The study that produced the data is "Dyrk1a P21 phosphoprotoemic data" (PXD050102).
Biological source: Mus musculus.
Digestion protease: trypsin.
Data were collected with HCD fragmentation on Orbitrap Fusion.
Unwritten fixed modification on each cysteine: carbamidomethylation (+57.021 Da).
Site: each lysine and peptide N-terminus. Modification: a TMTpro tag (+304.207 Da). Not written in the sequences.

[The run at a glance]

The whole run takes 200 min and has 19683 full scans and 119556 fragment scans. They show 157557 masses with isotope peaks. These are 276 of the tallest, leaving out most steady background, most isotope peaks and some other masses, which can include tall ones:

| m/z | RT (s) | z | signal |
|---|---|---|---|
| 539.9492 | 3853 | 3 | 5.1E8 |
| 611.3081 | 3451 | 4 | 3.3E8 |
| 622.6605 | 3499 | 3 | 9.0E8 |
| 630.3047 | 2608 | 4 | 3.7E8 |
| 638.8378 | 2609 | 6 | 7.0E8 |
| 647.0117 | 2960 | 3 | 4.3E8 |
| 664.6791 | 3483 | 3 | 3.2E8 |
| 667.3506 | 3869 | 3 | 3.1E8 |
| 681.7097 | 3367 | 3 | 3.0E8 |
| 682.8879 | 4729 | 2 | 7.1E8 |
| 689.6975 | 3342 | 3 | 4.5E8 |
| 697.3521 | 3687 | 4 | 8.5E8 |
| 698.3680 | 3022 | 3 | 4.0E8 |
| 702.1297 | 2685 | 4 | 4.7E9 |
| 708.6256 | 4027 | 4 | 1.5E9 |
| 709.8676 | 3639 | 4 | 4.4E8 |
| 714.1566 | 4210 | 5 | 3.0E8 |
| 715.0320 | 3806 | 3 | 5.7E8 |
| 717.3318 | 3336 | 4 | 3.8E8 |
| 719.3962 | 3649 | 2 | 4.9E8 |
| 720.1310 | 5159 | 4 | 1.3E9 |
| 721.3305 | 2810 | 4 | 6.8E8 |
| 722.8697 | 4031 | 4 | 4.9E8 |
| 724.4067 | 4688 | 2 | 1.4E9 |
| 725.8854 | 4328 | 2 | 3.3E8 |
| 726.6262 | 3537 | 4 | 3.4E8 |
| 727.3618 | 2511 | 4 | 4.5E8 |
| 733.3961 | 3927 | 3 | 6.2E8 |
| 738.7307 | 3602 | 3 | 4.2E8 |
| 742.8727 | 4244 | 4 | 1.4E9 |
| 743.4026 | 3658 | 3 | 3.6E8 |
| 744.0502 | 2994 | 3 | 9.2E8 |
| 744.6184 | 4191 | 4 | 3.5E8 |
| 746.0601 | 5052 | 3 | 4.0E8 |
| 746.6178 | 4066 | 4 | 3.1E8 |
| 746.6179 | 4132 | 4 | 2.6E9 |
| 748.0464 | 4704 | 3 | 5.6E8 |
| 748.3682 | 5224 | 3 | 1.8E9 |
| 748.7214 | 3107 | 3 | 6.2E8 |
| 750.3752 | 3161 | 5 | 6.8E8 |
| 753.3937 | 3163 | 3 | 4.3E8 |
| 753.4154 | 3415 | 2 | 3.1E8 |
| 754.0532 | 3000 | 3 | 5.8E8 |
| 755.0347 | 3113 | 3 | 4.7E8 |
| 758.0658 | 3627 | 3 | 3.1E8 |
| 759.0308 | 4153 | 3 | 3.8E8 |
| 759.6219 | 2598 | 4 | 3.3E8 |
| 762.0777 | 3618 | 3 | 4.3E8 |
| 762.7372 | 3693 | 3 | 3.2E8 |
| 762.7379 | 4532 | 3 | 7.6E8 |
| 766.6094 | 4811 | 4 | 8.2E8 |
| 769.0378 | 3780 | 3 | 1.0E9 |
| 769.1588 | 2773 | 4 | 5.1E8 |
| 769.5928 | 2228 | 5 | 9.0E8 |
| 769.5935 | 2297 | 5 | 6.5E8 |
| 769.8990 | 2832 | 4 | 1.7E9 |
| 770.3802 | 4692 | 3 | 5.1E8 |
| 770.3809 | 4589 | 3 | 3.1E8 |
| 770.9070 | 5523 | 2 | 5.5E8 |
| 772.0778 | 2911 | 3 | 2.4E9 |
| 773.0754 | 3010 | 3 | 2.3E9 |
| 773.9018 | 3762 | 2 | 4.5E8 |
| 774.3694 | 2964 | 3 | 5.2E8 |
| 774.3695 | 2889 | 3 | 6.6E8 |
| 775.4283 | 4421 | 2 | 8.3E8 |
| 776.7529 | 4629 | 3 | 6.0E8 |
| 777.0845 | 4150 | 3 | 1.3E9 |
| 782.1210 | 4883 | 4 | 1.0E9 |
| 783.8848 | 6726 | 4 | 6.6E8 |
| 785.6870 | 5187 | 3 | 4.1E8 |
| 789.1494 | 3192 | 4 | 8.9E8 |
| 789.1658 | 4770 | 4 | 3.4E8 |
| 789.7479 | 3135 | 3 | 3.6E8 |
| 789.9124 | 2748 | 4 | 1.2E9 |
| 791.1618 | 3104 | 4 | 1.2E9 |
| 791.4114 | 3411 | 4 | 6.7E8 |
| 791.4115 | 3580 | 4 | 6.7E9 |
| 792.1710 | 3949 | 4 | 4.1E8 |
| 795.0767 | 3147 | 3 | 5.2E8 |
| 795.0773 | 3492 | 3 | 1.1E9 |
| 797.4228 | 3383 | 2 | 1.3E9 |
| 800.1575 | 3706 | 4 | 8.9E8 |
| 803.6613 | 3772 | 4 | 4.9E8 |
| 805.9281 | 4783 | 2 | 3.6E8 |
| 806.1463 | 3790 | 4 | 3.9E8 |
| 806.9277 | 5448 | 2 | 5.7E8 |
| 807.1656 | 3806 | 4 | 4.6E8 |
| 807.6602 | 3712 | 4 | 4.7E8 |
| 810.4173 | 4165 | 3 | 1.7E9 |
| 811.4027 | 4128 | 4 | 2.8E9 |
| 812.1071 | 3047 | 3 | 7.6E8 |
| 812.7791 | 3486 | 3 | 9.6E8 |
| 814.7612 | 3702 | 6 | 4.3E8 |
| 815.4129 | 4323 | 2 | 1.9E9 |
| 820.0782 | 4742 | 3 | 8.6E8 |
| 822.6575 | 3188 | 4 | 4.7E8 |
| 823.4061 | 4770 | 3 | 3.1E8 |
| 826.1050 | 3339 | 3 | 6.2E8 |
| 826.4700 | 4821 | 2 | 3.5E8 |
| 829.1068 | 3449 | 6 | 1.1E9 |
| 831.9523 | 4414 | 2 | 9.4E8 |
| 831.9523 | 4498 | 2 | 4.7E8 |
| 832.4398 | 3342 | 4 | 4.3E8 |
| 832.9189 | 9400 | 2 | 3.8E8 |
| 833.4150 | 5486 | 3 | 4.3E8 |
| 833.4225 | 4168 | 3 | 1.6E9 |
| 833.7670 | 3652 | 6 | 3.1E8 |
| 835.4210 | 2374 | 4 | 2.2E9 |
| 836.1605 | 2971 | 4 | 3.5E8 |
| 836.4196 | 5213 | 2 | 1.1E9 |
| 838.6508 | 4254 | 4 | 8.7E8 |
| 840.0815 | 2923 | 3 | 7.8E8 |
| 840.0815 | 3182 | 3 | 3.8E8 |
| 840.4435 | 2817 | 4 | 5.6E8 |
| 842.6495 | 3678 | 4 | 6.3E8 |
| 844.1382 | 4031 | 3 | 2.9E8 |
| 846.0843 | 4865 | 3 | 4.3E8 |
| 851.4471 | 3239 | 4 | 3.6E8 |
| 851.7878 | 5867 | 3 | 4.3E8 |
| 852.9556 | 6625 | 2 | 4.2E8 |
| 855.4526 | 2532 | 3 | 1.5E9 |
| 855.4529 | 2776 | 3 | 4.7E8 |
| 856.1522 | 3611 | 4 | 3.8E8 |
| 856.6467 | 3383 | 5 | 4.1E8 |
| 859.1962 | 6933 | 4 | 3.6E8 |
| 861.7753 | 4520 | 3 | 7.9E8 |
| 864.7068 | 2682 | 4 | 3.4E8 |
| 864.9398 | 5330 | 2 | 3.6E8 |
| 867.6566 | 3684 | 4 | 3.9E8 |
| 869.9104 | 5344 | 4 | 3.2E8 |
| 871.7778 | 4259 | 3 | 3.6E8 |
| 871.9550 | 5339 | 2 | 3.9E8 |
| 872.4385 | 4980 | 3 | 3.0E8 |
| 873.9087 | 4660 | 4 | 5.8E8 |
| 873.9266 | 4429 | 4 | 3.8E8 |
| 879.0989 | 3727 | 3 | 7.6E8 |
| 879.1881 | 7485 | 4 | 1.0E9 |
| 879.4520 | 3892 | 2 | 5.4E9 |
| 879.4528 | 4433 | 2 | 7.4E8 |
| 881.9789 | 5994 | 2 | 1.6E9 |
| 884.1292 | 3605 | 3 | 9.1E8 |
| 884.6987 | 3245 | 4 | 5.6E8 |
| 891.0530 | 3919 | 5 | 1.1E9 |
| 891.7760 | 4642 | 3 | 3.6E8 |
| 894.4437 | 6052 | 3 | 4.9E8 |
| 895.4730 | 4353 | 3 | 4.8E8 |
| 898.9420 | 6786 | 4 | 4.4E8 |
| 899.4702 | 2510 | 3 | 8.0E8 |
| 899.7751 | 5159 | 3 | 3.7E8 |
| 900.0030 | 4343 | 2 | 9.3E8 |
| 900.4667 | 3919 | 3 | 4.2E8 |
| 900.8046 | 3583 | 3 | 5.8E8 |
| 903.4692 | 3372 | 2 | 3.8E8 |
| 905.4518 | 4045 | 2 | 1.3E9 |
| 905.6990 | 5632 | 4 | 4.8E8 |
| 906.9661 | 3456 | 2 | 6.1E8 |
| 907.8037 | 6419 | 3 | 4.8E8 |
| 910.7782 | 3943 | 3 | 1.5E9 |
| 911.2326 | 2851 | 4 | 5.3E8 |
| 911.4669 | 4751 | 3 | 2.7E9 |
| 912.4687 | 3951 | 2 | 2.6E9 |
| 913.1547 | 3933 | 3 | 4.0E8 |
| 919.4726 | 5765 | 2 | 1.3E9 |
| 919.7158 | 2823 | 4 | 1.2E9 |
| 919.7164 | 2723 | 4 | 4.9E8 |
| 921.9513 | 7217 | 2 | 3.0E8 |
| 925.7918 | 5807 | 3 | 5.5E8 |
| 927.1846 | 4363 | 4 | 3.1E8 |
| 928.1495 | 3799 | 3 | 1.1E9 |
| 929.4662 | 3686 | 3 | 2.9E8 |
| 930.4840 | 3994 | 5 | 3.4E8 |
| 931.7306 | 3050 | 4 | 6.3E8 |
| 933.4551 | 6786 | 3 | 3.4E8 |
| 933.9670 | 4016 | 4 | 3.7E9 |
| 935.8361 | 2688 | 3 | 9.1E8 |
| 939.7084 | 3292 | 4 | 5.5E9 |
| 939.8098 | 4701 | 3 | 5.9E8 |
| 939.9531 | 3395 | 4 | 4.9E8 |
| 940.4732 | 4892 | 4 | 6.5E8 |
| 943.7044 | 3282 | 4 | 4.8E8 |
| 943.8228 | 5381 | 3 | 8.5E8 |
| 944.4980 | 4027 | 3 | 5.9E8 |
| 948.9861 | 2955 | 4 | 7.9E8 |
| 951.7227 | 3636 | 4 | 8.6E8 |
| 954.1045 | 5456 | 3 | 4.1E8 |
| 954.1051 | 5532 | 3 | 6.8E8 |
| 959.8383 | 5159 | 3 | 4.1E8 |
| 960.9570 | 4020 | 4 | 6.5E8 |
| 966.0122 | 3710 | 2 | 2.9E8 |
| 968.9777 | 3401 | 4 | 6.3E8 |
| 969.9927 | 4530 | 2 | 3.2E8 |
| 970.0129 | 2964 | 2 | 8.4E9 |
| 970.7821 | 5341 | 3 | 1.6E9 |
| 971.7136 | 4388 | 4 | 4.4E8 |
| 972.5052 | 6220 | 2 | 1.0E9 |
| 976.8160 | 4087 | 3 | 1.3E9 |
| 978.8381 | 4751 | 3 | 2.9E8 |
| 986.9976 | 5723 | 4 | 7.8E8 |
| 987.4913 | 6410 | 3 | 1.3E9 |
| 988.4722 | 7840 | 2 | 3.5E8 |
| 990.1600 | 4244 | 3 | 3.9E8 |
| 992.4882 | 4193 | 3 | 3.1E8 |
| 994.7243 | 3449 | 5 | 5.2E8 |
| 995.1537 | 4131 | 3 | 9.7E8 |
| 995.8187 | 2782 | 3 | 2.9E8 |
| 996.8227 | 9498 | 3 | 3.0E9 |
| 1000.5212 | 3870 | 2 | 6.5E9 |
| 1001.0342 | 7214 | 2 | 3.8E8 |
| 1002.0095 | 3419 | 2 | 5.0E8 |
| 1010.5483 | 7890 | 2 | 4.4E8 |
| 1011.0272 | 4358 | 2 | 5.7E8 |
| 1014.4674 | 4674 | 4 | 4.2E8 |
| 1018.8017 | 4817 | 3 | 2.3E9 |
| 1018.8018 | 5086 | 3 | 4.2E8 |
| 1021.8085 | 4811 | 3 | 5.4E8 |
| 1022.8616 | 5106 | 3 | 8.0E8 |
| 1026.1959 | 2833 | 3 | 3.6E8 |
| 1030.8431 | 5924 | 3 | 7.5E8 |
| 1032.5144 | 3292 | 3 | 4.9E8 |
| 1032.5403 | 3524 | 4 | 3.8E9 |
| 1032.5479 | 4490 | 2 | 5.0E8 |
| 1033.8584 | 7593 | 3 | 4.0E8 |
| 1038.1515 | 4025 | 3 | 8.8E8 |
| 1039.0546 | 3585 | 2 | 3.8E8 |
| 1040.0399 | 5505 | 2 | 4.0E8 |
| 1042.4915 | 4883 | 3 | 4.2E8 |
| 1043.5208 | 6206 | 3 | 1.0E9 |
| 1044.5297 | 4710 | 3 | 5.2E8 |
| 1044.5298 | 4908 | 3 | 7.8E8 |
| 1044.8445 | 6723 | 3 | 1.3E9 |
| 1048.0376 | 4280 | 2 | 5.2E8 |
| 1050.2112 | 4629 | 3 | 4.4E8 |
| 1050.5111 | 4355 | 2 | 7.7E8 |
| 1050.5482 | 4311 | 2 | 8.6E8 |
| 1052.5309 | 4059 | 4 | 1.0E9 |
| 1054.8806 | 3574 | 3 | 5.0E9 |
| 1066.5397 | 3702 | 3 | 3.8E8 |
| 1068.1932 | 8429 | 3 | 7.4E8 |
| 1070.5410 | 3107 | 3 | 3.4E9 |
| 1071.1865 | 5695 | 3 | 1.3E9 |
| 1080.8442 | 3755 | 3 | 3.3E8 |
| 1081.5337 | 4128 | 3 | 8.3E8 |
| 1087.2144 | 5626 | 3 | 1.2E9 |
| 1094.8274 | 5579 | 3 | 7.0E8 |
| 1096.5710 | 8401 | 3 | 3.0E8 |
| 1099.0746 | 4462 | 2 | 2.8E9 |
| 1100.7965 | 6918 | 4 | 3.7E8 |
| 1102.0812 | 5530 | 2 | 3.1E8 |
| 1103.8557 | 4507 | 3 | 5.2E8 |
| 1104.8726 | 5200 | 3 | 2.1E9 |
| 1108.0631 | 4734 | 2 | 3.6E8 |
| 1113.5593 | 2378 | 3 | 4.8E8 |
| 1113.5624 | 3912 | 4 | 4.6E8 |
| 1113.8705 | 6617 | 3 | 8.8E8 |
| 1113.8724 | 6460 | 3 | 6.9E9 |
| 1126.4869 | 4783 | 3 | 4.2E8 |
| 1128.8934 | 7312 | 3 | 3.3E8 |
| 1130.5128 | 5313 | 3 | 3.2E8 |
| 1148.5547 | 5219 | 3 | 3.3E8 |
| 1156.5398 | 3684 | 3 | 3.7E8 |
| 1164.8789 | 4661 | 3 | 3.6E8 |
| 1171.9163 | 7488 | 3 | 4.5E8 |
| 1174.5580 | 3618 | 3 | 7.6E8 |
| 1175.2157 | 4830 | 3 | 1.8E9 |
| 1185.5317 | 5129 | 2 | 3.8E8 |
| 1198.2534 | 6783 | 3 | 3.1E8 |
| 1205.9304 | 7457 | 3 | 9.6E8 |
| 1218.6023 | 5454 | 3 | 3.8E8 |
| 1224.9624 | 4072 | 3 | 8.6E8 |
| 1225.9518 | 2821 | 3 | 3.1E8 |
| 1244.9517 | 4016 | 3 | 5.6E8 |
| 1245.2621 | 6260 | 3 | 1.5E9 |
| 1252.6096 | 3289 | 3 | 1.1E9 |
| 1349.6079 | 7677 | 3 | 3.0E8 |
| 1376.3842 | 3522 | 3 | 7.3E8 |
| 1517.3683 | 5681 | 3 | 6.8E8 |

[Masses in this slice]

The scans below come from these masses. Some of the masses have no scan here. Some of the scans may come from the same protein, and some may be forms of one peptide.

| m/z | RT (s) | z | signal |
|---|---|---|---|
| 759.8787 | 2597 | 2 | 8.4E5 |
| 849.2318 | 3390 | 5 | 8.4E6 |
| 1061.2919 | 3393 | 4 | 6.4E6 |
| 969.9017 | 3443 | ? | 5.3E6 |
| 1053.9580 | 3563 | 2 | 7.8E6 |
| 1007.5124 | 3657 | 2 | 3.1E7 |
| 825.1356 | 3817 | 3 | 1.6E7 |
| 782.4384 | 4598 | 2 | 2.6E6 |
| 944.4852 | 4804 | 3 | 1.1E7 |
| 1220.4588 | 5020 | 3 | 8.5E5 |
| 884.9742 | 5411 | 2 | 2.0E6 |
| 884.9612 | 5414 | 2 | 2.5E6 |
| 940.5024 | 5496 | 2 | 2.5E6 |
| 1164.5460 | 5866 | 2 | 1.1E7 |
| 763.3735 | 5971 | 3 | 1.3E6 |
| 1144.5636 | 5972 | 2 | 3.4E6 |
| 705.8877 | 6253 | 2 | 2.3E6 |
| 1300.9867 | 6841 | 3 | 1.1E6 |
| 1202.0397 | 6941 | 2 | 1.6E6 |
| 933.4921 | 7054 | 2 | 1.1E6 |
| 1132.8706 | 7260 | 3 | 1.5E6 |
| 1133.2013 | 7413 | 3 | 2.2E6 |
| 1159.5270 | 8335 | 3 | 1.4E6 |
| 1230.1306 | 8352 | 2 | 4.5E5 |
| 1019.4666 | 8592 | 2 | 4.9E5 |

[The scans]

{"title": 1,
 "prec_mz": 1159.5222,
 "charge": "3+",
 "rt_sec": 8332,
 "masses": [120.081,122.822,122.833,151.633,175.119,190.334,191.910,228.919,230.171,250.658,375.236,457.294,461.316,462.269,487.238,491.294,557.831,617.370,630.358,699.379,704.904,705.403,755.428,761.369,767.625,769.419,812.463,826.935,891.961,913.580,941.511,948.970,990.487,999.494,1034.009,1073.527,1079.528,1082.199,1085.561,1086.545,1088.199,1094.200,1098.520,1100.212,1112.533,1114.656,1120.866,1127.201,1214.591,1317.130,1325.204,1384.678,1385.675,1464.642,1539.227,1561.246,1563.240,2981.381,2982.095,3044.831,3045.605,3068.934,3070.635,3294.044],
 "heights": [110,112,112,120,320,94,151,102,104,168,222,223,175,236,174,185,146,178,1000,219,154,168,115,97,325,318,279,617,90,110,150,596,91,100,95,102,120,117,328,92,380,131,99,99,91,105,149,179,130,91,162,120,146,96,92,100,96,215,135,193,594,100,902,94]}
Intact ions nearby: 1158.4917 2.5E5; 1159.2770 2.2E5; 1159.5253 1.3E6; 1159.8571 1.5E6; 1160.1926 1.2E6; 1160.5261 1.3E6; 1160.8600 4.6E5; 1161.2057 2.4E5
Fragment annotation: 175.119 is y1 +R; 375.236 is y3 +SL; 462.269 is y4 +S; 630.358 is y6 +PA; 461.316 is b1 +R; 913.580 is b5; 457.294 is b5 2+; 1114.656 is b8 +GSG; 557.831 is b8 2+; 704.904 is b10 2+ +FF; 769.419 is b11 2+ +E; 826.935 is b12 2+ +D; 948.970 is b14 2+ +ED; 999.494 is b15 2+ +T; 699.379 is y7-H3PO4; 812.463 is y8-H3PO4; 941.511 is y9-H3PO4; 1085.561 is y11-H3PO4; 990.487 is b15-H2O 2+; 1034.009 is b16-H3PO4 2+; 1098.520 is b17-H3PO4 2+; 120.081 is imm(F); 705.403 is b10 2+ M+1
Call: RPLLEGSGFFEDEDTS[Phospho]EGSELS[Phospho]PASSLR
Confidence in the match: favoured
Close rivals: RPLLEGSGFFEDEDT[Phospho]SEGSELS[Phospho]PASSLR (outside chance)

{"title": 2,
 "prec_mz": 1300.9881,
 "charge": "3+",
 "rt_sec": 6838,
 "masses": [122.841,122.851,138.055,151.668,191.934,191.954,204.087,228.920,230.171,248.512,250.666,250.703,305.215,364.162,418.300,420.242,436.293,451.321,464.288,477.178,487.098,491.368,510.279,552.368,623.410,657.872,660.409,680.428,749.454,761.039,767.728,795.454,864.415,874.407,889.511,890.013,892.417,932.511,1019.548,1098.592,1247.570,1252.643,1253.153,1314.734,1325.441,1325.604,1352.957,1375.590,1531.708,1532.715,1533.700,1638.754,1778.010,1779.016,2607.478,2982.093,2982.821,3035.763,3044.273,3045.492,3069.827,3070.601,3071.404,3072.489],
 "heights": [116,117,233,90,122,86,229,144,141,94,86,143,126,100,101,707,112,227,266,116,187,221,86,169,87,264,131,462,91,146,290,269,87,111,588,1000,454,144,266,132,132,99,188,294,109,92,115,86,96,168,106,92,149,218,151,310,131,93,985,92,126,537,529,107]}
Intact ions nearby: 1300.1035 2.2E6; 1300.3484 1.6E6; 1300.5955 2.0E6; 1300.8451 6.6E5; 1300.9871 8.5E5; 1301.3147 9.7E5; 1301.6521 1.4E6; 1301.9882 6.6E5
Fragment annotation: 451.321 is y1 +K; 552.368 is y2 +T; 623.410 is y3 +A; 680.428 is y4 +G; 795.454 is y5 +N[Deamidated]; 932.511 is y6 +H; 1019.548 is y7 +S; 510.279 is y7 2+; 1314.734 is y10 +PVV; 657.872 is y10 2+; 1778.010 is y15; 889.511 is y15 2+; 420.242 is b1 +D; 892.417 is b5; 1531.708 is b11; 874.407 is b5-H2O; 464.288 is PPVGL internal; 305.215 is intact tag; 890.013 is y15 2+ M+1; 1532.715 is b11 M+1; 1779.016 is y15 M+1
Call: DPCSQPEEQGVT[Phospho]SPNIPPVGLPVVSHN[Deamidated]GATK
Confidence in the match: probable

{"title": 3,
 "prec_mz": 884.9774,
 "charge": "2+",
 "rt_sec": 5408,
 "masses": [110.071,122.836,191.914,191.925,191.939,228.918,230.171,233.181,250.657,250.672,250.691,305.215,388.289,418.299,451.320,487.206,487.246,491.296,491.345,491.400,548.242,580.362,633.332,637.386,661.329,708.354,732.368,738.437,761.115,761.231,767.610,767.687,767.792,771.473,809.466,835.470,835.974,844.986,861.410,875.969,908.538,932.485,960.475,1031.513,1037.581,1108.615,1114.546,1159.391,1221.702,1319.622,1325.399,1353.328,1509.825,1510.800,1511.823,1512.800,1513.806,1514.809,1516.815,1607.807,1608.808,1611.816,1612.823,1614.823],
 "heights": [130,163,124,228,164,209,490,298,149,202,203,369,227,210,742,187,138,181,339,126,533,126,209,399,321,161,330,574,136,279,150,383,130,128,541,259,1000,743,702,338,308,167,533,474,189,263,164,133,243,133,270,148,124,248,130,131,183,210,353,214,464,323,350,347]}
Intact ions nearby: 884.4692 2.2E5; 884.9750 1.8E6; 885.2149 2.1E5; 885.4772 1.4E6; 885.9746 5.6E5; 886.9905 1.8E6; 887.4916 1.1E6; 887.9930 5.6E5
Fragment annotation: 451.320 is y1 +K; 580.362 is y2 +E; 637.386 is y3 +G; 738.437 is y4 +T; 809.466 is y5 +A; 908.538 is y6 +V; 1037.581 is y7 +E; 1108.615 is y8 +A; 1221.702 is y9 +L; 548.242 is b1 +Y[Phospho]; 661.329 is b2 +L; 732.368 is b3 +A; 861.410 is b4 +E; 960.475 is b5 +V; 1031.513 is b6 +A; 1114.546 is b7-H2O; 633.332 is a2; 932.485 is a5; 875.969 is prec-H2O 2+; 305.215 is intact tag
Call: Y[Phospho]LAEVATGEK
Confidence in the match: secure

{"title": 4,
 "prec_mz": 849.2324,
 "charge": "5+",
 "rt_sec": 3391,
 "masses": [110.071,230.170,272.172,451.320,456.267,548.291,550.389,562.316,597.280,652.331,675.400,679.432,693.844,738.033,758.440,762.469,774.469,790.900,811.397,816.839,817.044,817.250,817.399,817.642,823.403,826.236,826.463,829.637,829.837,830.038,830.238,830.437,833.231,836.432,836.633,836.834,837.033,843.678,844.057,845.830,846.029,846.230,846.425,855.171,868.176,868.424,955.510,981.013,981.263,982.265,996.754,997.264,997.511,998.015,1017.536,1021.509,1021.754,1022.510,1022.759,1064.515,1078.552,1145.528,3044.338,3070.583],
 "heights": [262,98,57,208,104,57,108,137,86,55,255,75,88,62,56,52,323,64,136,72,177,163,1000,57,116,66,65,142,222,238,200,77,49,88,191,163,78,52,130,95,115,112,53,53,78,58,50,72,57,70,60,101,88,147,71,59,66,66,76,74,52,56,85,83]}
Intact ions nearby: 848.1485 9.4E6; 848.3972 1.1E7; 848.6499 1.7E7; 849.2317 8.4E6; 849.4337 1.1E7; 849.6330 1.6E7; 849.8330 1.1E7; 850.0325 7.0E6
Fragment annotation: 451.320 is y1 +K; 550.389 is y2 +V; 679.432 is y3 +E; 826.463 is y4 +M[Oxidation]; 955.510 is y5 +E; 758.440 is y7 2+ +KQ; 562.316 is b3 +EAG; 675.400 is b4 +I; 774.469 is b5 +V; 456.267 is b6 2+ +H; 597.280 is b8 2+ +S[Phospho]D; 652.331 is b12 3+; 738.033 is b14 3+ +QE; 762.469 is y4-CH4SO; 548.291 is b8-H3PO4 2+; 829.637 is prec-H3PO4 5+; 836.432 is prec-CH4SO 5+; 845.830 is prec-NH3 5+; 110.071 is imm(H); 829.837 is prec-H3PO4 5+ M+1; 830.038 is prec-H3PO4 5+ M+2; 830.238 is prec-H3PO4 5+ M+3; 836.633 is prec-CH4SO 5+ M+1; 836.834 is prec-CH4SO 5+ M+2; 837.033 is prec-CH4SO 5+ M+3; 846.029 is prec-NH3 5+ M+1; 846.230 is prec-NH3 5+ M+2; 846.425 is prec-NH3 5+ M+3
Call: EAGIVHS[Phospho]DAEKEQEEEEQKQEM[Oxidation]EVK
Confidence in the match: secure

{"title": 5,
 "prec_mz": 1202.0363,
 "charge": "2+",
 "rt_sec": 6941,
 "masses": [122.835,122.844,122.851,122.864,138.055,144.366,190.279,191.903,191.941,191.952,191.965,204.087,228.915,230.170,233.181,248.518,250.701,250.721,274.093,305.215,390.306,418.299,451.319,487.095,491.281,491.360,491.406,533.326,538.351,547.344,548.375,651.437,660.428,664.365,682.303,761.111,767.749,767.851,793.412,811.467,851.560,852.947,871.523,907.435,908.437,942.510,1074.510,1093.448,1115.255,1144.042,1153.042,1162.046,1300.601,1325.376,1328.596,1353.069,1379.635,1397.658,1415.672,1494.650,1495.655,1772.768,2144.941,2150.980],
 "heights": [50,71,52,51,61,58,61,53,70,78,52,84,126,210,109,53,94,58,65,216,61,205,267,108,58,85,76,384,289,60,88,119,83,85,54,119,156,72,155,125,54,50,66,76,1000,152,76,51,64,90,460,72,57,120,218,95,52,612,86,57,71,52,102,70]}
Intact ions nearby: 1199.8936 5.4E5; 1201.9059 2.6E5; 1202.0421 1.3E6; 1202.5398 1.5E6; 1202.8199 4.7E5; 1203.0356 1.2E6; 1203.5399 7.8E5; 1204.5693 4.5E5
Fragment annotation: 451.319 is y1 +K; 538.351 is y2 +S; 651.437 is y3 +L; 811.467 is y4 +C; 942.510 is y5 +M; 418.299 is b1 +L; 533.326 is b2 +D; 664.365 is b3 +M; 793.412 is b4 +E; 908.437 is b5 +D; 1300.601 is y8-H3PO4; 1397.658 is y9-H3PO4; 1772.768 is y12-H3PO4; 1074.510 is b7-H3PO4; 390.306 is a1; 1153.042 is prec-H3PO4 2+; 305.215 is intact tag
Call: LDMEDPS[Phospho]CEMCLSK
Confidence in the match: secure

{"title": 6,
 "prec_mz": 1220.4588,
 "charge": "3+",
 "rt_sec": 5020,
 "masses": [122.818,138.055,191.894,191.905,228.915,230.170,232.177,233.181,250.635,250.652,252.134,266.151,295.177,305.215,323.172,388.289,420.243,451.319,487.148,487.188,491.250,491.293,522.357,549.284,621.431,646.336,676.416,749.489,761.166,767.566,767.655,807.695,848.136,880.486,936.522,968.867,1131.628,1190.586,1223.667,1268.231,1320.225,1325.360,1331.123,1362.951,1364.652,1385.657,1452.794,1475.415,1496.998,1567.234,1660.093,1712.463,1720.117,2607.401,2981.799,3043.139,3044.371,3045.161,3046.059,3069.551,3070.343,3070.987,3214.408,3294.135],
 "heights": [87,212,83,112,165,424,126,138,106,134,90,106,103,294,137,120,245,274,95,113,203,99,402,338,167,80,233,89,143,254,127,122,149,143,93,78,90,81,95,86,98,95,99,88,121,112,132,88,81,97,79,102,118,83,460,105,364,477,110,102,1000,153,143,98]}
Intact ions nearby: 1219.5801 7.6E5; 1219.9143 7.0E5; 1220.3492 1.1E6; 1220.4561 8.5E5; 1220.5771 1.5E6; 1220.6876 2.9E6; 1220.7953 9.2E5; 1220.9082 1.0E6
Fragment annotation: none
Call: unknown

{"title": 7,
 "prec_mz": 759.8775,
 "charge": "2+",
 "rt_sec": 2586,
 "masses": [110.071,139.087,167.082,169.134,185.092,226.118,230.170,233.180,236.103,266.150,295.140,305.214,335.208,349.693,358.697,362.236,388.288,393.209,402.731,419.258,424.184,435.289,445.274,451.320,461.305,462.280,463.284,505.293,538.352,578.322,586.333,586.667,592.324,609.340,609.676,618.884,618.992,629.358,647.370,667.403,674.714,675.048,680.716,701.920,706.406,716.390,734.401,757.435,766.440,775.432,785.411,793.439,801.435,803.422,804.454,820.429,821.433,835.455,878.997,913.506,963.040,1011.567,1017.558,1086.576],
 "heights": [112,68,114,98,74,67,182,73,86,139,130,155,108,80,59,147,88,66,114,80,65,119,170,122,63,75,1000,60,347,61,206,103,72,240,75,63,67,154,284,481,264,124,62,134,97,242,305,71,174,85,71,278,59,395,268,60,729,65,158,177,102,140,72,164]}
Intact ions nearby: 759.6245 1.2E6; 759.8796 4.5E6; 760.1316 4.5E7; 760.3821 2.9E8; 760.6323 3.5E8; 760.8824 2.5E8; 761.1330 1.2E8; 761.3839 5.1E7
Fragment annotation: none
Call: not identified

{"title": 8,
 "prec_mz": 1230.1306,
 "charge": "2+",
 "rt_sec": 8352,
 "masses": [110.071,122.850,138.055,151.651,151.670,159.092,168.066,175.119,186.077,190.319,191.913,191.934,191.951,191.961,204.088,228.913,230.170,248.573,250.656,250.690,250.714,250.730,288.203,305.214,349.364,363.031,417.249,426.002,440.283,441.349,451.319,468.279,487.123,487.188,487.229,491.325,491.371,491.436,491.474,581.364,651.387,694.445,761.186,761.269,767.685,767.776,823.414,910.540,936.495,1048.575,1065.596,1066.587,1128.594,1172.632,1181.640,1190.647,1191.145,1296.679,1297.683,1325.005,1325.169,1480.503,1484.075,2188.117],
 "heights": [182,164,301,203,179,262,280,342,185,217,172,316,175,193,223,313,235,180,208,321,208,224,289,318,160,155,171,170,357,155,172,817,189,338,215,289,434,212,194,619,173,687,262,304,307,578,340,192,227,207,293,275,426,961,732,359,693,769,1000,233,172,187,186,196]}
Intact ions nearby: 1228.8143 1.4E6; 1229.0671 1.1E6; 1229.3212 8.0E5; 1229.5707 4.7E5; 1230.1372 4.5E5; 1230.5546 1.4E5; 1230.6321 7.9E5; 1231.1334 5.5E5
Fragment annotation: 175.119 is y1 +R; 288.203 is y2 +L; 417.249 is y3 +E; 1128.594 is y10; 1296.679 is y12 +PA; 468.279 is b1 +Y; 581.364 is b2 +L; 694.445 is b3 +L; 1065.596 is b7-H3PO4; 440.283 is a1; 305.214 is intact tag; 1297.683 is y12 M+1
Call: YLLSQSS[Phospho]PAPLTAAEEELR
Confidence in the match: uncertain
Close rivals: YLLS[Phospho]QSSPAPLTAAEEELR (outside chance); YLLSQS[Phospho]SPAPLTAAEEELR (outside chance)

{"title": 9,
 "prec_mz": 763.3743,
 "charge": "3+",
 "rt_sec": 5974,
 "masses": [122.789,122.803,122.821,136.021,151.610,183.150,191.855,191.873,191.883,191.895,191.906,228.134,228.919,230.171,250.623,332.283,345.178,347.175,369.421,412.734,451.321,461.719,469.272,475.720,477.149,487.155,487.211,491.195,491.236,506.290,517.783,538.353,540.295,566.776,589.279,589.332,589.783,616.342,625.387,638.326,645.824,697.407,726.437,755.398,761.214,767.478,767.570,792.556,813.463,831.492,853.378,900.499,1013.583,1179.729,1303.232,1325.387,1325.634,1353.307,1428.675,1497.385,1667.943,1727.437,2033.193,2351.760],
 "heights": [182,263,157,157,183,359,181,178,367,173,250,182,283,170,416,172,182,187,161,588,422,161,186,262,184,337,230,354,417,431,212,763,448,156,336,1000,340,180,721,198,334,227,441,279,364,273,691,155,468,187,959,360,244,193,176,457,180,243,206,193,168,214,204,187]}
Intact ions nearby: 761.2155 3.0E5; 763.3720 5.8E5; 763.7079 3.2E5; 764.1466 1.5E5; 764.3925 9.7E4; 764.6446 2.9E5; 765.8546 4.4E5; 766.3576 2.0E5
Fragment annotation: 451.321 is y1 +K; 538.353 is y2 +S; 625.387 is y3 +S; 726.437 is y4 +T; 813.463 is y5 +S; 900.499 is y6 +S; 1013.583 is y7 +L; 506.290 is b2 +SN; 589.332 is b3-H3PO4; 853.378 is b5-H3PO4
Call: SNT[Phospho]PS[Phospho]PLNLSSTSSK
Confidence in the match: secure

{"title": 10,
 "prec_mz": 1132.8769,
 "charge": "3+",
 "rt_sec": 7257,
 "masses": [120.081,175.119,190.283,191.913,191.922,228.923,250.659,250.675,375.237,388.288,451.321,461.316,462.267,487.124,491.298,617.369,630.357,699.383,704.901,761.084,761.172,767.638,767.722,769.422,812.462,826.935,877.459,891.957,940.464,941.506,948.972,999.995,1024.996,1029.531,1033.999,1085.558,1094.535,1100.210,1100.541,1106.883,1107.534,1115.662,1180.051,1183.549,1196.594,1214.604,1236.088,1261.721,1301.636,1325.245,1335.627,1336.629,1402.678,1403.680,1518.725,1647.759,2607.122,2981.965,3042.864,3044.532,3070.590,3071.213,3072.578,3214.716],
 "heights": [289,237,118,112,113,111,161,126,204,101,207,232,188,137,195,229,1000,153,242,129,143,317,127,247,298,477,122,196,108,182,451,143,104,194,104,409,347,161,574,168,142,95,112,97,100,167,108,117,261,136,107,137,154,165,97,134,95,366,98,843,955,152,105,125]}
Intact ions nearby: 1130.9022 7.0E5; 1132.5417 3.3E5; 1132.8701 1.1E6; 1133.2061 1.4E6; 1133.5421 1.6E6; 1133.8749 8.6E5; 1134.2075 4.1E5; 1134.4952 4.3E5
Fragment annotation: 175.119 is y1 +R; 375.237 is y3 +SL; 462.267 is y4 +S; 630.357 is y6 +PA; 1183.549 is y11; 461.316 is b1 +R; 1261.721 is b9; 704.901 is b10 2+ +F; 769.422 is b11 2+ +E; 826.935 is b12 2+ +D; 948.972 is b14 2+ +ED; 1107.534 is b17 2+ +TSE; 699.383 is y7-H3PO4; 812.462 is y8-H3PO4; 941.506 is y9-H3PO4; 1085.558 is y11-H3PO4; 1214.604 is y12-H3PO4; 1301.636 is y13-H3PO4; 1402.678 is y14-H3PO4; 940.464 is b14-NH3 2+; 1033.999 is b16-H2O 2+; 1100.210 is prec-H3PO4 3+; 120.081 is imm(F); 1100.541 is prec-H3PO4 3+ M+1; 1403.680 is y14-H3PO4 M+1
Call: RPLLEGSGFFEDEDTSEGSELS[Phospho]PASSLR
Confidence in the match: probable

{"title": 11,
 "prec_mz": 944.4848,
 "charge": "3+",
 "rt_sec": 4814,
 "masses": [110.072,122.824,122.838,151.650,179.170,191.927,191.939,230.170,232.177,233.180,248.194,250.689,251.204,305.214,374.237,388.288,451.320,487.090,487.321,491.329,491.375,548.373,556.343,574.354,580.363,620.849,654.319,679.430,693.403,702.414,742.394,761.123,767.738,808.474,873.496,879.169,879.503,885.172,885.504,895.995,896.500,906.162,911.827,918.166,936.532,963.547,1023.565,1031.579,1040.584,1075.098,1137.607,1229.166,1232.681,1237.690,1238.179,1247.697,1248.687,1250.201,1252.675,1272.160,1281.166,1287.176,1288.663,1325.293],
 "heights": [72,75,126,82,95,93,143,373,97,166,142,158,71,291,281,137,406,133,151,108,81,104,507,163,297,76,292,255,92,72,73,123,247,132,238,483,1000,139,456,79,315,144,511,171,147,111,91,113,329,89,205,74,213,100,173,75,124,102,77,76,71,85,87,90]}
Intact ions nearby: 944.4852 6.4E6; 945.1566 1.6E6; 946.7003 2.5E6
Fragment annotation: 451.320 is y1 +K; 580.363 is y2 +E; 679.430 is y3 +V; 808.474 is y4 +E; 936.532 is y5 +Q; 1023.565 is y6 +S; 1137.607 is y7 +N; 963.547 is y11 2+; 1040.584 is y13 2+ +PG; 1232.681 is y8-H2O; 1031.579 is y13-H2O 2+; 1075.098 is y14-H3PO4 2+; 487.321 is b2-H3PO4; 654.319 is b3-H3PO4; 620.849 is b6-H3PO4 2+; 742.394 is b8-H3PO4 2+; 911.827 is prec-H3PO4 3+; 305.214 is intact tag
Call: S[Phospho]LS[Phospho]PGKENINSQEVEK
Confidence in the match: secure

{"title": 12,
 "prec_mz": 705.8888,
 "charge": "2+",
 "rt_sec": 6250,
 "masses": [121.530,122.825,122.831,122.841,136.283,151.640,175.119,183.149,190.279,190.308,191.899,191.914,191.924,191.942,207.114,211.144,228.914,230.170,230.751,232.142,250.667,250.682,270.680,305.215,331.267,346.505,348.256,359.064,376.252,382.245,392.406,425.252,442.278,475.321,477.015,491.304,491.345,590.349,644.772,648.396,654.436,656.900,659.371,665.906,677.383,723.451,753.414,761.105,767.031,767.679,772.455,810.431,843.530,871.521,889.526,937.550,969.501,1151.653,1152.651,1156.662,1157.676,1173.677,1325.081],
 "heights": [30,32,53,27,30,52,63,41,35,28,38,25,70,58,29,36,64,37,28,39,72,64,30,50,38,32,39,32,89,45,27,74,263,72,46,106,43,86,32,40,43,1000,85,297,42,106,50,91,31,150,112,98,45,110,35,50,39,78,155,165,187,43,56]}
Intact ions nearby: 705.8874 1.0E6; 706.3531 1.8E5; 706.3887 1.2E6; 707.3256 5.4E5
Fragment annotation: 175.119 is y1 +R; 232.142 is y2 +G; 442.278 is y4 +PI; 654.436 is y6 +LV; 376.252 is b1 +A; 475.321 is b2 +V; 590.349 is b3 +D; 969.501 is b6 +S[Phospho]LV; 425.252 is y4-NH3; 723.451 is y7-H3PO4; 937.550 is y9-H3PO4; 659.371 is b4-H3PO4; 772.455 is b5-H3PO4; 871.521 is b6-H3PO4; 348.256 is a1; 656.900 is prec-H3PO4 2+; 183.149 is PI-CO internal; 211.144 is PI internal; 305.215 is intact tag
Call: AVDS[Phospho]LVPIGR
Confidence in the match: secure

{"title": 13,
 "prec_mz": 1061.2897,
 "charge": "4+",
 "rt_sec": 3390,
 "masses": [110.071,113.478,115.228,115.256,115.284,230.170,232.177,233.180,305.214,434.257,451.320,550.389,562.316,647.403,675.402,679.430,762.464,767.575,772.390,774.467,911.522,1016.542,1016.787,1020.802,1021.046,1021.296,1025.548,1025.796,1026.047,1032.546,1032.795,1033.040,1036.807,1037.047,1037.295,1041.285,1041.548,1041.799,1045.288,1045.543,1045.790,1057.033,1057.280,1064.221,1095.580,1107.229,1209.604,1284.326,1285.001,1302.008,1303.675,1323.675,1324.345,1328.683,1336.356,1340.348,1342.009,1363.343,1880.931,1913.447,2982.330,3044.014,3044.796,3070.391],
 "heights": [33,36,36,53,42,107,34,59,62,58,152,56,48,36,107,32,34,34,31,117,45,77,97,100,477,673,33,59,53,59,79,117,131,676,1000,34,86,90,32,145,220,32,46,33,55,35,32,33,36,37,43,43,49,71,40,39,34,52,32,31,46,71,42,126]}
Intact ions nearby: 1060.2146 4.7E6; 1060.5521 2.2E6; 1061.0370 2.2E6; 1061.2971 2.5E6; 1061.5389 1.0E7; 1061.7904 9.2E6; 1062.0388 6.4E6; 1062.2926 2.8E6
Same neutral mass as scan 4, in a different charge state and at about the same time. Recurring here: that scan's b3, b4, b5, y1, y2 and y3.
Fragment annotation: 451.320 is y1 +K; 550.389 is y2 +V; 679.430 is y3 +E; 434.257 is b1 +E; 562.316 is b3 +AG; 675.402 is b4 +I; 774.467 is b5 +V; 911.522 is b6 +H; 762.464 is y4-CH4SO; 1095.580 is b8-H3PO4; 647.403 is a4; 1045.288 is prec-CH4SO 4+; 1057.033 is prec-NH3 4+; 110.071 is imm(H); 305.214 is intact tag; 1045.543 is prec-CH4SO 4+ M+1; 1045.790 is prec-CH4SO 4+ M+2; 1057.280 is prec-NH3 4+ M+1
Call: EAGIVHS[Phospho]DAEKEQEEEEQKQEM[Oxidation]EVK
Confidence in the match: probable

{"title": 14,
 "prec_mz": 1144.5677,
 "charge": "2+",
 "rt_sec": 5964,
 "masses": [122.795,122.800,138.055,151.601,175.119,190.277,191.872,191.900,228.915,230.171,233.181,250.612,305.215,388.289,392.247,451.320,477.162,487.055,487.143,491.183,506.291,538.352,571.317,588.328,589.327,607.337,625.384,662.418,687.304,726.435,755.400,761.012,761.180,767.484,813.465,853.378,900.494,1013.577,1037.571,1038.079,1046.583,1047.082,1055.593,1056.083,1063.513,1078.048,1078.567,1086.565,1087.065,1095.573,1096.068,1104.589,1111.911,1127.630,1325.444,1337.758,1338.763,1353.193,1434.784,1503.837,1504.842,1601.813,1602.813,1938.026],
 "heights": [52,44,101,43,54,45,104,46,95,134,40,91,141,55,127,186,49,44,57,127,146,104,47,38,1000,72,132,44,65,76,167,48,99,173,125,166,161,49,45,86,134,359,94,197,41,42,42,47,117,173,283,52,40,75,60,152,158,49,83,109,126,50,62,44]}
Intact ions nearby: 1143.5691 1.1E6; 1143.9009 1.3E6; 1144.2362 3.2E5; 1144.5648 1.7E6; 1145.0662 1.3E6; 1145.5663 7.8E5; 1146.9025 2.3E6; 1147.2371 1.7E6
Same neutral mass as scan 9, at another charge and at about the same time. The peaks in common include that scan's b2, y1, y2, y3, y4, y5, y6 and y7.
Fragment annotation: 451.320 is y1 +K; 538.352 is y2 +S; 625.384 is y3 +S; 726.435 is y4 +T; 813.465 is y5 +S; 900.494 is y6 +S; 1013.577 is y7 +L; 1127.630 is y8 +N; 1337.758 is y10 +PL; 1601.813 is y12 +PS[Phospho]; 392.247 is b1 +S; 506.291 is b2 +N; 687.304 is b3 +T[Phospho]; 1503.837 is y12-H3PO4; 589.327 is b3-H3PO4; 853.378 is b5-H3PO4; 1063.513 is b7-H3PO4; 1095.573 is prec-H3PO4 2+; 305.215 is intact tag; 1096.068 is prec-H3PO4 2+ M+1; 1338.763 is y10 M+1; 1504.842 is y12-H3PO4 M+1; 1602.813 is y12 M+1
Call: SNT[Phospho]PS[Phospho]PLNLSSTSSK
Confidence in the match: secure

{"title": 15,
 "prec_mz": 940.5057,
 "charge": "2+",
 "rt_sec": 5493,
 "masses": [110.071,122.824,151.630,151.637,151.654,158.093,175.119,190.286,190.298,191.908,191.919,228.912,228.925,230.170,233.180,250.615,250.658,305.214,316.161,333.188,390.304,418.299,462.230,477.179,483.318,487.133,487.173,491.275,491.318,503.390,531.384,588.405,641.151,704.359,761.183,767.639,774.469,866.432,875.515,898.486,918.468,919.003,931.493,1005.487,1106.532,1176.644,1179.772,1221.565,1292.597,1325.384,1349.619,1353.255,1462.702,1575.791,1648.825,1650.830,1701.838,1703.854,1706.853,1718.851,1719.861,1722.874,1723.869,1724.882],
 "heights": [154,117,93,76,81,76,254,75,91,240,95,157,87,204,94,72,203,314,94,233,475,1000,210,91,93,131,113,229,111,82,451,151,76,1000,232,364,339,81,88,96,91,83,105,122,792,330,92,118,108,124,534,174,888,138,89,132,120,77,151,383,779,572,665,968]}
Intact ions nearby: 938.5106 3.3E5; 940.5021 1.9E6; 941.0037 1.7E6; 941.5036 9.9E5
Fragment annotation: 175.119 is y1 +R; 333.188 is y3 +TG; 462.230 is y4 +E; 704.359 is y6 +LE; 1005.487 is y9 +SVD; 1106.532 is y10 +T; 1221.565 is y11 +D; 1292.597 is y12 +A; 1349.619 is y13 +G; 1462.702 is y14 +L; 418.299 is b1 +I; 531.384 is b2 +L; 588.405 is b3 +G; 774.469 is b5 +AD; 875.515 is b6 +T; 1176.644 is b9 +SVD; 158.093 is y1-NH3; 316.161 is y3-NH3; 390.304 is a1; 503.390 is a2; 931.493 is prec-H2O 2+; 305.214 is intact tag
Call: ILGADTSVDLEETGR
Confidence in the match: secure

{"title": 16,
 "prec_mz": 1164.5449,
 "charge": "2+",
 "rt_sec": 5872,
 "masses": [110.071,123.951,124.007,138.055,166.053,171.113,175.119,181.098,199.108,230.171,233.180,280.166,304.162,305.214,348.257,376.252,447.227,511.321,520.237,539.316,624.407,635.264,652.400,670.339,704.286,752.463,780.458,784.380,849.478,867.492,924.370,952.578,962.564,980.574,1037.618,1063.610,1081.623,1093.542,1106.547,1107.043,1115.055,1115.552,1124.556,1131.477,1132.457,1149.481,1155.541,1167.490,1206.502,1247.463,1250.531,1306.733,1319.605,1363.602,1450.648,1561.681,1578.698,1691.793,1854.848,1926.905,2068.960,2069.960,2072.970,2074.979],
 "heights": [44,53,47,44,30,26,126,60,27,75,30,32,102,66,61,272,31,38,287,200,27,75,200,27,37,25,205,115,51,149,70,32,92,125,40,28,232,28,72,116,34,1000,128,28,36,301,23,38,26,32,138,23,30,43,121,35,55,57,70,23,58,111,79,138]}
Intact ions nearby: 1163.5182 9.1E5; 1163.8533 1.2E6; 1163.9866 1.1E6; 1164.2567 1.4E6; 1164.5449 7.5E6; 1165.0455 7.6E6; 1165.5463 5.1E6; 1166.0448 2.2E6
Fragment annotation: 175.119 is y1 +R; 304.162 is y2 +E; 520.237 is y4 +SE; 635.264 is y5 +D; 1247.463 is y10; 376.252 is b1 +A; 539.316 is b2 +Y; 652.400 is b3 +L; 780.458 is b4 +Q; 867.492 is b5 +S; 980.574 is b6 +I; 1081.623 is b7 +T; 1306.733 is b9 +PQ; 704.286 is y6-H3PO4; 924.370 is y8-H3PO4; 1149.481 is y10-H3PO4; 1250.531 is y11-H3PO4; 1363.602 is y12-H3PO4; 1450.648 is y13-H3PO4; 1578.698 is y14-H3PO4; 1691.793 is y15-H3PO4; 1854.848 is y16-H3PO4; 849.478 is b5-H2O; 962.564 is b6-H2O; 1063.610 is b7-H2O; 348.257 is a1; 511.321 is a2; 624.407 is a3; 752.463 is a4; 952.578 is a6; 1115.552 is prec-H3PO4 2+; 1155.541 is prec-H2O 2+; 171.113 is TP-CO internal; 181.098 is TP-H2O internal; 199.108 is TP internal; 305.214 is intact tag
Call: AYLQSITPQGYS[Phospho]DSEER
Confidence in the match: secure

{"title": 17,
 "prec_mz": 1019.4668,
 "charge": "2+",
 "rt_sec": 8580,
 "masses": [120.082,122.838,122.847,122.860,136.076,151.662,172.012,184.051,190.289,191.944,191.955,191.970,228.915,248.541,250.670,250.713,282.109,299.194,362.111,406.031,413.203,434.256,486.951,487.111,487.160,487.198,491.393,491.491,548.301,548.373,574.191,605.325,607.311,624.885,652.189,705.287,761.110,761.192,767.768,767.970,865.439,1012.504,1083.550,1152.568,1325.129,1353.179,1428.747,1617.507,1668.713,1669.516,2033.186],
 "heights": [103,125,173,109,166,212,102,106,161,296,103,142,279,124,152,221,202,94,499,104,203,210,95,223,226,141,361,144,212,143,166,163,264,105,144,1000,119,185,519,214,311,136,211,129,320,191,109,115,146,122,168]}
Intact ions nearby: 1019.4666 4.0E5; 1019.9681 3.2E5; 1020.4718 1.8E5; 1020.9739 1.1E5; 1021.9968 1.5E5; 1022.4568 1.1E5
Fragment annotation: 705.287 is y6; 434.256 is b1 +E; 548.301 is b2 +N; 605.325 is b3 +G; 865.439 is b5 +PY; 1012.504 is b6 +F; 1083.550 is b7 +A; 413.203 is y4-H3PO4; 607.311 is y6-H3PO4; 1152.568 is b8-H2O; 362.111 is PPS[Phospho] internal; 574.191 is PPS[Phospho]PD internal; 120.082 is imm(F); 136.076 is imm(Y)
Call: ENGPYFASYPPS[Phospho]PDL
Confidence in the match: secure

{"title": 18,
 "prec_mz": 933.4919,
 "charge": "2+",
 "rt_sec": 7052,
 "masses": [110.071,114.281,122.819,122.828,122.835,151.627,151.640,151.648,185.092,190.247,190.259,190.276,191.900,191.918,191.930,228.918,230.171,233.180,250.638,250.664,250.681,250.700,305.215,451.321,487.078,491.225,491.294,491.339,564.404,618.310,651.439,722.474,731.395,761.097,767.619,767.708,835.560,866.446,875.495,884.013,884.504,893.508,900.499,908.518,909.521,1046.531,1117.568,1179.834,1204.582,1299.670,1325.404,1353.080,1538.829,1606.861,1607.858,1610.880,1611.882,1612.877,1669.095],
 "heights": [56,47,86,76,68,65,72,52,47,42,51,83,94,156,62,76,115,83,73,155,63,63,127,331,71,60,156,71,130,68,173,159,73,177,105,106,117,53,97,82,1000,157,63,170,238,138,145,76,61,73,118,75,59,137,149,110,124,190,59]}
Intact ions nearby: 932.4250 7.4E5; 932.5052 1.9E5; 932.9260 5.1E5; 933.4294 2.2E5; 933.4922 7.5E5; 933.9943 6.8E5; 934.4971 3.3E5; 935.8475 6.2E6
Fragment annotation: 451.321 is y1 +K; 564.404 is y2 +L; 651.439 is y3 +S; 722.474 is y4 +A; 835.560 is y5 +I; 618.310 is b3-H3PO4; 731.395 is b4-H3PO4; 1046.531 is b7-H3PO4; 1117.568 is b8-H3PO4; 884.504 is prec-H3PO4 2+; 305.215 is intact tag
Call: S[Phospho]EDLSDIASLK
Confidence in the match: probable

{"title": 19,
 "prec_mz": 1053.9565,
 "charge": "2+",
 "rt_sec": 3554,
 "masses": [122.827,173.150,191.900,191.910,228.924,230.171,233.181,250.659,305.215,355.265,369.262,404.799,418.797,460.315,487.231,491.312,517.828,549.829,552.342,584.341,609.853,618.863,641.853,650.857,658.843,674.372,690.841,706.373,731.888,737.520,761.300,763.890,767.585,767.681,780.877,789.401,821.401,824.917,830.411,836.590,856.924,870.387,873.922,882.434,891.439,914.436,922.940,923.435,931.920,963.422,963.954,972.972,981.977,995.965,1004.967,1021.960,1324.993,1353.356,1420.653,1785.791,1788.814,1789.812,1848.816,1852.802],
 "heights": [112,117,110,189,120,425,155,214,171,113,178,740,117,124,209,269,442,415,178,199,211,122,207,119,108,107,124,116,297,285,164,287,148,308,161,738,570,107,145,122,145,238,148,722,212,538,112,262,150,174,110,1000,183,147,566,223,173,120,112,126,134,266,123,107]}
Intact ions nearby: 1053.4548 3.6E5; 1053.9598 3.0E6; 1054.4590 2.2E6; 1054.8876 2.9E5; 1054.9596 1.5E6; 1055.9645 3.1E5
Fragment annotation: 737.520 is b1 +K; 836.590 is b2 +V; 690.841 is b6 2+; 870.387 is b9 2+ +EDD; 963.422 is b11 2+ +AD; 641.853 is b6-H3PO4 2+; 706.373 is b7-H3PO4 2+; 763.890 is b8-H3PO4 2+; 821.401 is b9-H3PO4 2+; 856.924 is b10-H3PO4 2+; 914.436 is b11-H3PO4 2+; 1004.967 is prec-H3PO4 2+; 1021.960 is prec-CH4SO 2+; 305.215 is intact tag
Call: KVM[Oxidation]DS[Phospho]DEDDADY
Confidence in the match: secure

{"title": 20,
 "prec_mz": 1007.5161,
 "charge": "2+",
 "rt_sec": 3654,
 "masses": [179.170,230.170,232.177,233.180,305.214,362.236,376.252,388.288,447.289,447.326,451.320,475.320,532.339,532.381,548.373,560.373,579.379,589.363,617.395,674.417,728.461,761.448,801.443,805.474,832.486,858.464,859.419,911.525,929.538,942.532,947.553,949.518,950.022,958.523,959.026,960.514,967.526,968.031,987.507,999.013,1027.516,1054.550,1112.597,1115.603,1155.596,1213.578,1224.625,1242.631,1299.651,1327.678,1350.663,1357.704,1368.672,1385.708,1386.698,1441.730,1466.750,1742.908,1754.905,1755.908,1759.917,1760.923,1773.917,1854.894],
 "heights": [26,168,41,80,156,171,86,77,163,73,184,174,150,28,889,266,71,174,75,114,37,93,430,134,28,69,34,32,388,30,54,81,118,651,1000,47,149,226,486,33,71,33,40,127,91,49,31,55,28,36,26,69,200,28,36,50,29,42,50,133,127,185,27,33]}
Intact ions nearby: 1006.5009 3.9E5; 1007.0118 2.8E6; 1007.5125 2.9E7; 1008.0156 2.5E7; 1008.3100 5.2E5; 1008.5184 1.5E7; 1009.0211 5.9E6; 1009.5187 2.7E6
Fragment annotation: 451.320 is y1 +K; 548.373 is y2 +P; 859.419 is y5 +SGS[Phospho]; 1027.516 is y7 +PA; 1213.578 is y9 +GE; 362.236 is b1 +G; 475.320 is b2 +L; 532.339 is b3 +G; 589.363 is b4 +G; 801.443 is b6 +PD; 858.464 is b7 +G; 987.507 is b8 +E; 1155.596 is b10 +PA; 1242.631 is b11 +S; 1299.651 is b12 +G; 617.395 is y3-H3PO4; 674.417 is y4-H3PO4; 761.448 is y5-H3PO4; 832.486 is y6-H3PO4; 929.538 is y7-H3PO4; 1115.603 is y9-H3PO4; 1327.678 is y11-H3PO4; 1441.730 is y13-H3PO4; 1224.625 is b11-H2O; 1368.672 is b13-H3PO4; 447.326 is a2; 958.523 is prec-H3PO4 2+; 305.214 is intact tag; 959.026 is prec-H3PO4 2+ M+1
Call: GLGGPDGEPASGS[Phospho]PK
Confidence in the match: secure

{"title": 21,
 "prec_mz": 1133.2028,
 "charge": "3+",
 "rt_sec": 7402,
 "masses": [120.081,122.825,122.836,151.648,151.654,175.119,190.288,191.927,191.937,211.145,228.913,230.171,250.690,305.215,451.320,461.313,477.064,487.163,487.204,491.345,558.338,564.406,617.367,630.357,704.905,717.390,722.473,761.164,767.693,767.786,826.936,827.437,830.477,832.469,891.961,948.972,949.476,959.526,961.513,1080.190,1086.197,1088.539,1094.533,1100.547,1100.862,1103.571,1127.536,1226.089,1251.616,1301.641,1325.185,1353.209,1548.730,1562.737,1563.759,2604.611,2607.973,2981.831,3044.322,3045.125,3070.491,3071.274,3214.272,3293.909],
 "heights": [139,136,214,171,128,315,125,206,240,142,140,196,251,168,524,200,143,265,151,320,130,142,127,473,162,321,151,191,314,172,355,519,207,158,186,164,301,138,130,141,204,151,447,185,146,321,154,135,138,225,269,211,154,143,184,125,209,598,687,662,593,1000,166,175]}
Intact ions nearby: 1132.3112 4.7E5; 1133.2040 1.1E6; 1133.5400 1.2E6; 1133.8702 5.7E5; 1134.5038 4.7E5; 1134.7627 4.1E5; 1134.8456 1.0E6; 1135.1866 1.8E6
Fragment annotation: 175.119 is y1 +R; 630.357 is y6; 717.390 is y7 +S; 830.477 is y8 +L; 959.526 is y9 +E; 1103.571 is y11 +GS; 461.313 is b1 +R; 704.905 is b10 2+; 826.936 is b12 2+ +ED; 948.972 is b14 2+ +ED; 1301.641 is y13-H3PO4; 120.081 is imm(F); 305.215 is intact tag; 827.437 is b12 2+ M+1; 949.476 is b14 2+ M+1
Call: RPLLEGSGFFEDEDTS[Phospho]EGSELSPASSLR at M+1
Confidence in the match: favoured
Close rivals: RPLLEGSGFFEDEDT[Phospho]SEGSELSPASSLR at M+1 (outside chance); RPLLEGSGFFEDEDTSEGS[Phospho]ELSPASSLR at M+1 (outside chance)

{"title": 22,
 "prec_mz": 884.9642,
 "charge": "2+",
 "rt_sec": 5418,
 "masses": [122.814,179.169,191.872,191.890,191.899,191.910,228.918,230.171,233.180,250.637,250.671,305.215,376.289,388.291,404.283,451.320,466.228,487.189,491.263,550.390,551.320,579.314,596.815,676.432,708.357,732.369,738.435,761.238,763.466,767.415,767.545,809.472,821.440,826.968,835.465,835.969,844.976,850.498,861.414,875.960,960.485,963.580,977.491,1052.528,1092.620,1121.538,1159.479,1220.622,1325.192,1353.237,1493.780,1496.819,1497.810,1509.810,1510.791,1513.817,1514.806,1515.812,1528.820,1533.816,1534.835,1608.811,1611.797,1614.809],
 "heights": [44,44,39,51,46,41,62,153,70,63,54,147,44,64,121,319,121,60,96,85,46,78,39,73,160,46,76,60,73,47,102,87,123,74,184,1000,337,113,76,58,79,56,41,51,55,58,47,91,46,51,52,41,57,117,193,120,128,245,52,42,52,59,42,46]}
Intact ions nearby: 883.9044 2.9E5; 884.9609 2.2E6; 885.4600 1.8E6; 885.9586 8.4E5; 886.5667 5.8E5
The same precursor as scan 3 and at about the same time. Shared peaks include scan 3's b3, b4, b5, y1, y4 and y5.
Fragment annotation: 451.320 is y1 +K; 738.435 is y4 +TGE; 809.472 is y5 +A; 732.369 is b3 +Y[Phospho]LA; 861.414 is b4 +E; 960.485 is b5 +V; 305.215 is intact tag
Call: Y[Phospho]LAEVATGEK
Confidence in the match: probable

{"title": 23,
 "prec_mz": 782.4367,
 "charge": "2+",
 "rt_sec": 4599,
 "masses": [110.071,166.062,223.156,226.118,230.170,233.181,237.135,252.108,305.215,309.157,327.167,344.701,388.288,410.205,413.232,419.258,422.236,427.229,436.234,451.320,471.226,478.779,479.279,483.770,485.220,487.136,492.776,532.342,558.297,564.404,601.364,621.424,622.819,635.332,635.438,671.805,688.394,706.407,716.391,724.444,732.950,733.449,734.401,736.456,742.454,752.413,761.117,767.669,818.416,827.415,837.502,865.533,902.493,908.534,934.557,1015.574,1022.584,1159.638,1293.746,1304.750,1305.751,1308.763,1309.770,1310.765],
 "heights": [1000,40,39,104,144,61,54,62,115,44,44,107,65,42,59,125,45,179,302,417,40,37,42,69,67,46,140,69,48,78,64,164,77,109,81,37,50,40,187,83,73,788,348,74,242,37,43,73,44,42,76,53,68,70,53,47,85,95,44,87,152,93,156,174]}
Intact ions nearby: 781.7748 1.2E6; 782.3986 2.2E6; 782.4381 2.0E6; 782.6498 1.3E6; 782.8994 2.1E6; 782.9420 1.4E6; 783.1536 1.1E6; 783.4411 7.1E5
Fragment annotation: 451.320 is y1 +K; 564.404 is y2 +L; 635.438 is y3 +A; 865.533 is y5 +TE; 419.258 is b1 +N; 532.342 is b2 +L; 934.557 is y6-H3PO4; 601.364 is b3-H3PO4; 902.493 is b6-H3PO4; 1015.574 is b7-H3PO4; 733.449 is prec-H3PO4 2+; 305.215 is intact tag
Call: NLS[Phospho]TEALK
Confidence in the match: probable

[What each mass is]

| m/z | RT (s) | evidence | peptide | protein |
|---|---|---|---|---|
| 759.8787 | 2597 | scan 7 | unknown | - |
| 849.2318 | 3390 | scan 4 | EAGIVHS[Phospho]DAEKEQEEEEQKQEM[Oxidation]EVK | Pnn |
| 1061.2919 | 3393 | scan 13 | EAGIVHS[Phospho]DAEKEQEEEEQKQEM[Oxidation]EVK | Pnn |
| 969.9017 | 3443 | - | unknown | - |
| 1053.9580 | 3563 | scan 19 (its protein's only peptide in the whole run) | KVM[Oxidation]DS[Phospho]DEDDADY | Pdcd5 (rests on one peptide) |
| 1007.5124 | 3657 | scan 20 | GLGGPDGEPASGS[Phospho]PK | Pcnx3 |
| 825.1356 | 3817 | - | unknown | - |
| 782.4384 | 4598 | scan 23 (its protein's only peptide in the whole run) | NLS[Phospho]TEALK | Bltp2 (rests on one peptide) |
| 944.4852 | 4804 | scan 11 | S[Phospho]LS[Phospho]PGKENINSQEVEK | Pnn |
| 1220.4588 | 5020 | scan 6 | unknown | - |
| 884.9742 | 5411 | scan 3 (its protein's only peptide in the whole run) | Y[Phospho]LAEVATGEK | Ywhag (rests on one peptide) |
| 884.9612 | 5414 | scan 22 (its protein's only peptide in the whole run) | Y[Phospho]LAEVATGEK | Ywhag (rests on one peptide) |
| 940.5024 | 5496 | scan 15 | ILGADTSVDLEETGR | Atp5f1a |
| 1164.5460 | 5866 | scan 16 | AYLQSITPQGYS[Phospho]DSEER | Zeb2 |
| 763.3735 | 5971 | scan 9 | SNT[Phospho]PS[Phospho]PLNLSSTSSK | Zeb2 |
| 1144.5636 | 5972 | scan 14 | SNT[Phospho]PS[Phospho]PLNLSSTSSK | Zeb2 |
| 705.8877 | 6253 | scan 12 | AVDS[Phospho]LVPIGR | Atp5f1a |
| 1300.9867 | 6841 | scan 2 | DPCSQPEEQGVT[Phospho]SPNIPPVGLPVVSHN[Deamidated]GATK | Zeb2 |
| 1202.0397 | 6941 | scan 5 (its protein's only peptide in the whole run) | LDMEDPS[Phospho]CEMCLSK | Acvr1b (rests on one peptide) |
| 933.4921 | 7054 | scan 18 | S[Phospho]EDLSDIASLK | Gdap2 |
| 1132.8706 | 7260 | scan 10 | RPLLEGSGFFEDEDTSEGSELS[Phospho]PASSLR | Pcnx3 |
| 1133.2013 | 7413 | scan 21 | RPLLEGSGFFEDEDTS[Phospho]EGSELSPASSLR at M+1 (site uncertain) | Pcnx3 |
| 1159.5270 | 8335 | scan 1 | RPLLEGSGFFEDEDTS[Phospho]EGSELS[Phospho]PASSLR (site uncertain) | Pcnx3 |
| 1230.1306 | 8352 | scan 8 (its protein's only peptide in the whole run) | YLLSQSS[Phospho]PAPLTAAEEELR (site uncertain) | Twf1 (rests on one peptide) |
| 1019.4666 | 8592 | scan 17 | ENGPYFASYPPS[Phospho]PDL | Gdap2 |

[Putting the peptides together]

- Scans 1, 10, 20 and 21: 2 peptides of Pecanex-like protein 3 (Pcnx3, Q8VI59). These scans cover residues 410-437 and 1943-1957 of its 2028 residues.
- Scans 2, 9, 14 and 16: 3 peptides of Zinc finger E-box-binding homeobox 2 (Zeb2, Q9R0G7). These scans cover residues 493-523, 780-794 and 1111-1127 of its 1215 residues.
- Scans 4, 11 and 13: 2 peptides of Pinin (Pnn, O35691). These scans cover residues 340-364 and 440-455 of its 725 residues.
- Scans 12 and 15: 2 peptides of ATP synthase F(1) complex subunit alpha, mitochondrial (Atp5f1a, Q03265). These scans cover residues 59-73 and 195-204 of its 553 residues.
- Scans 17 and 18: 2 peptides of Ganglioside-induced differentiation-associated protein 2 (Gdap2, Q9DBL2). These scans cover residues 329-339 and 484-498 of its 498 residues.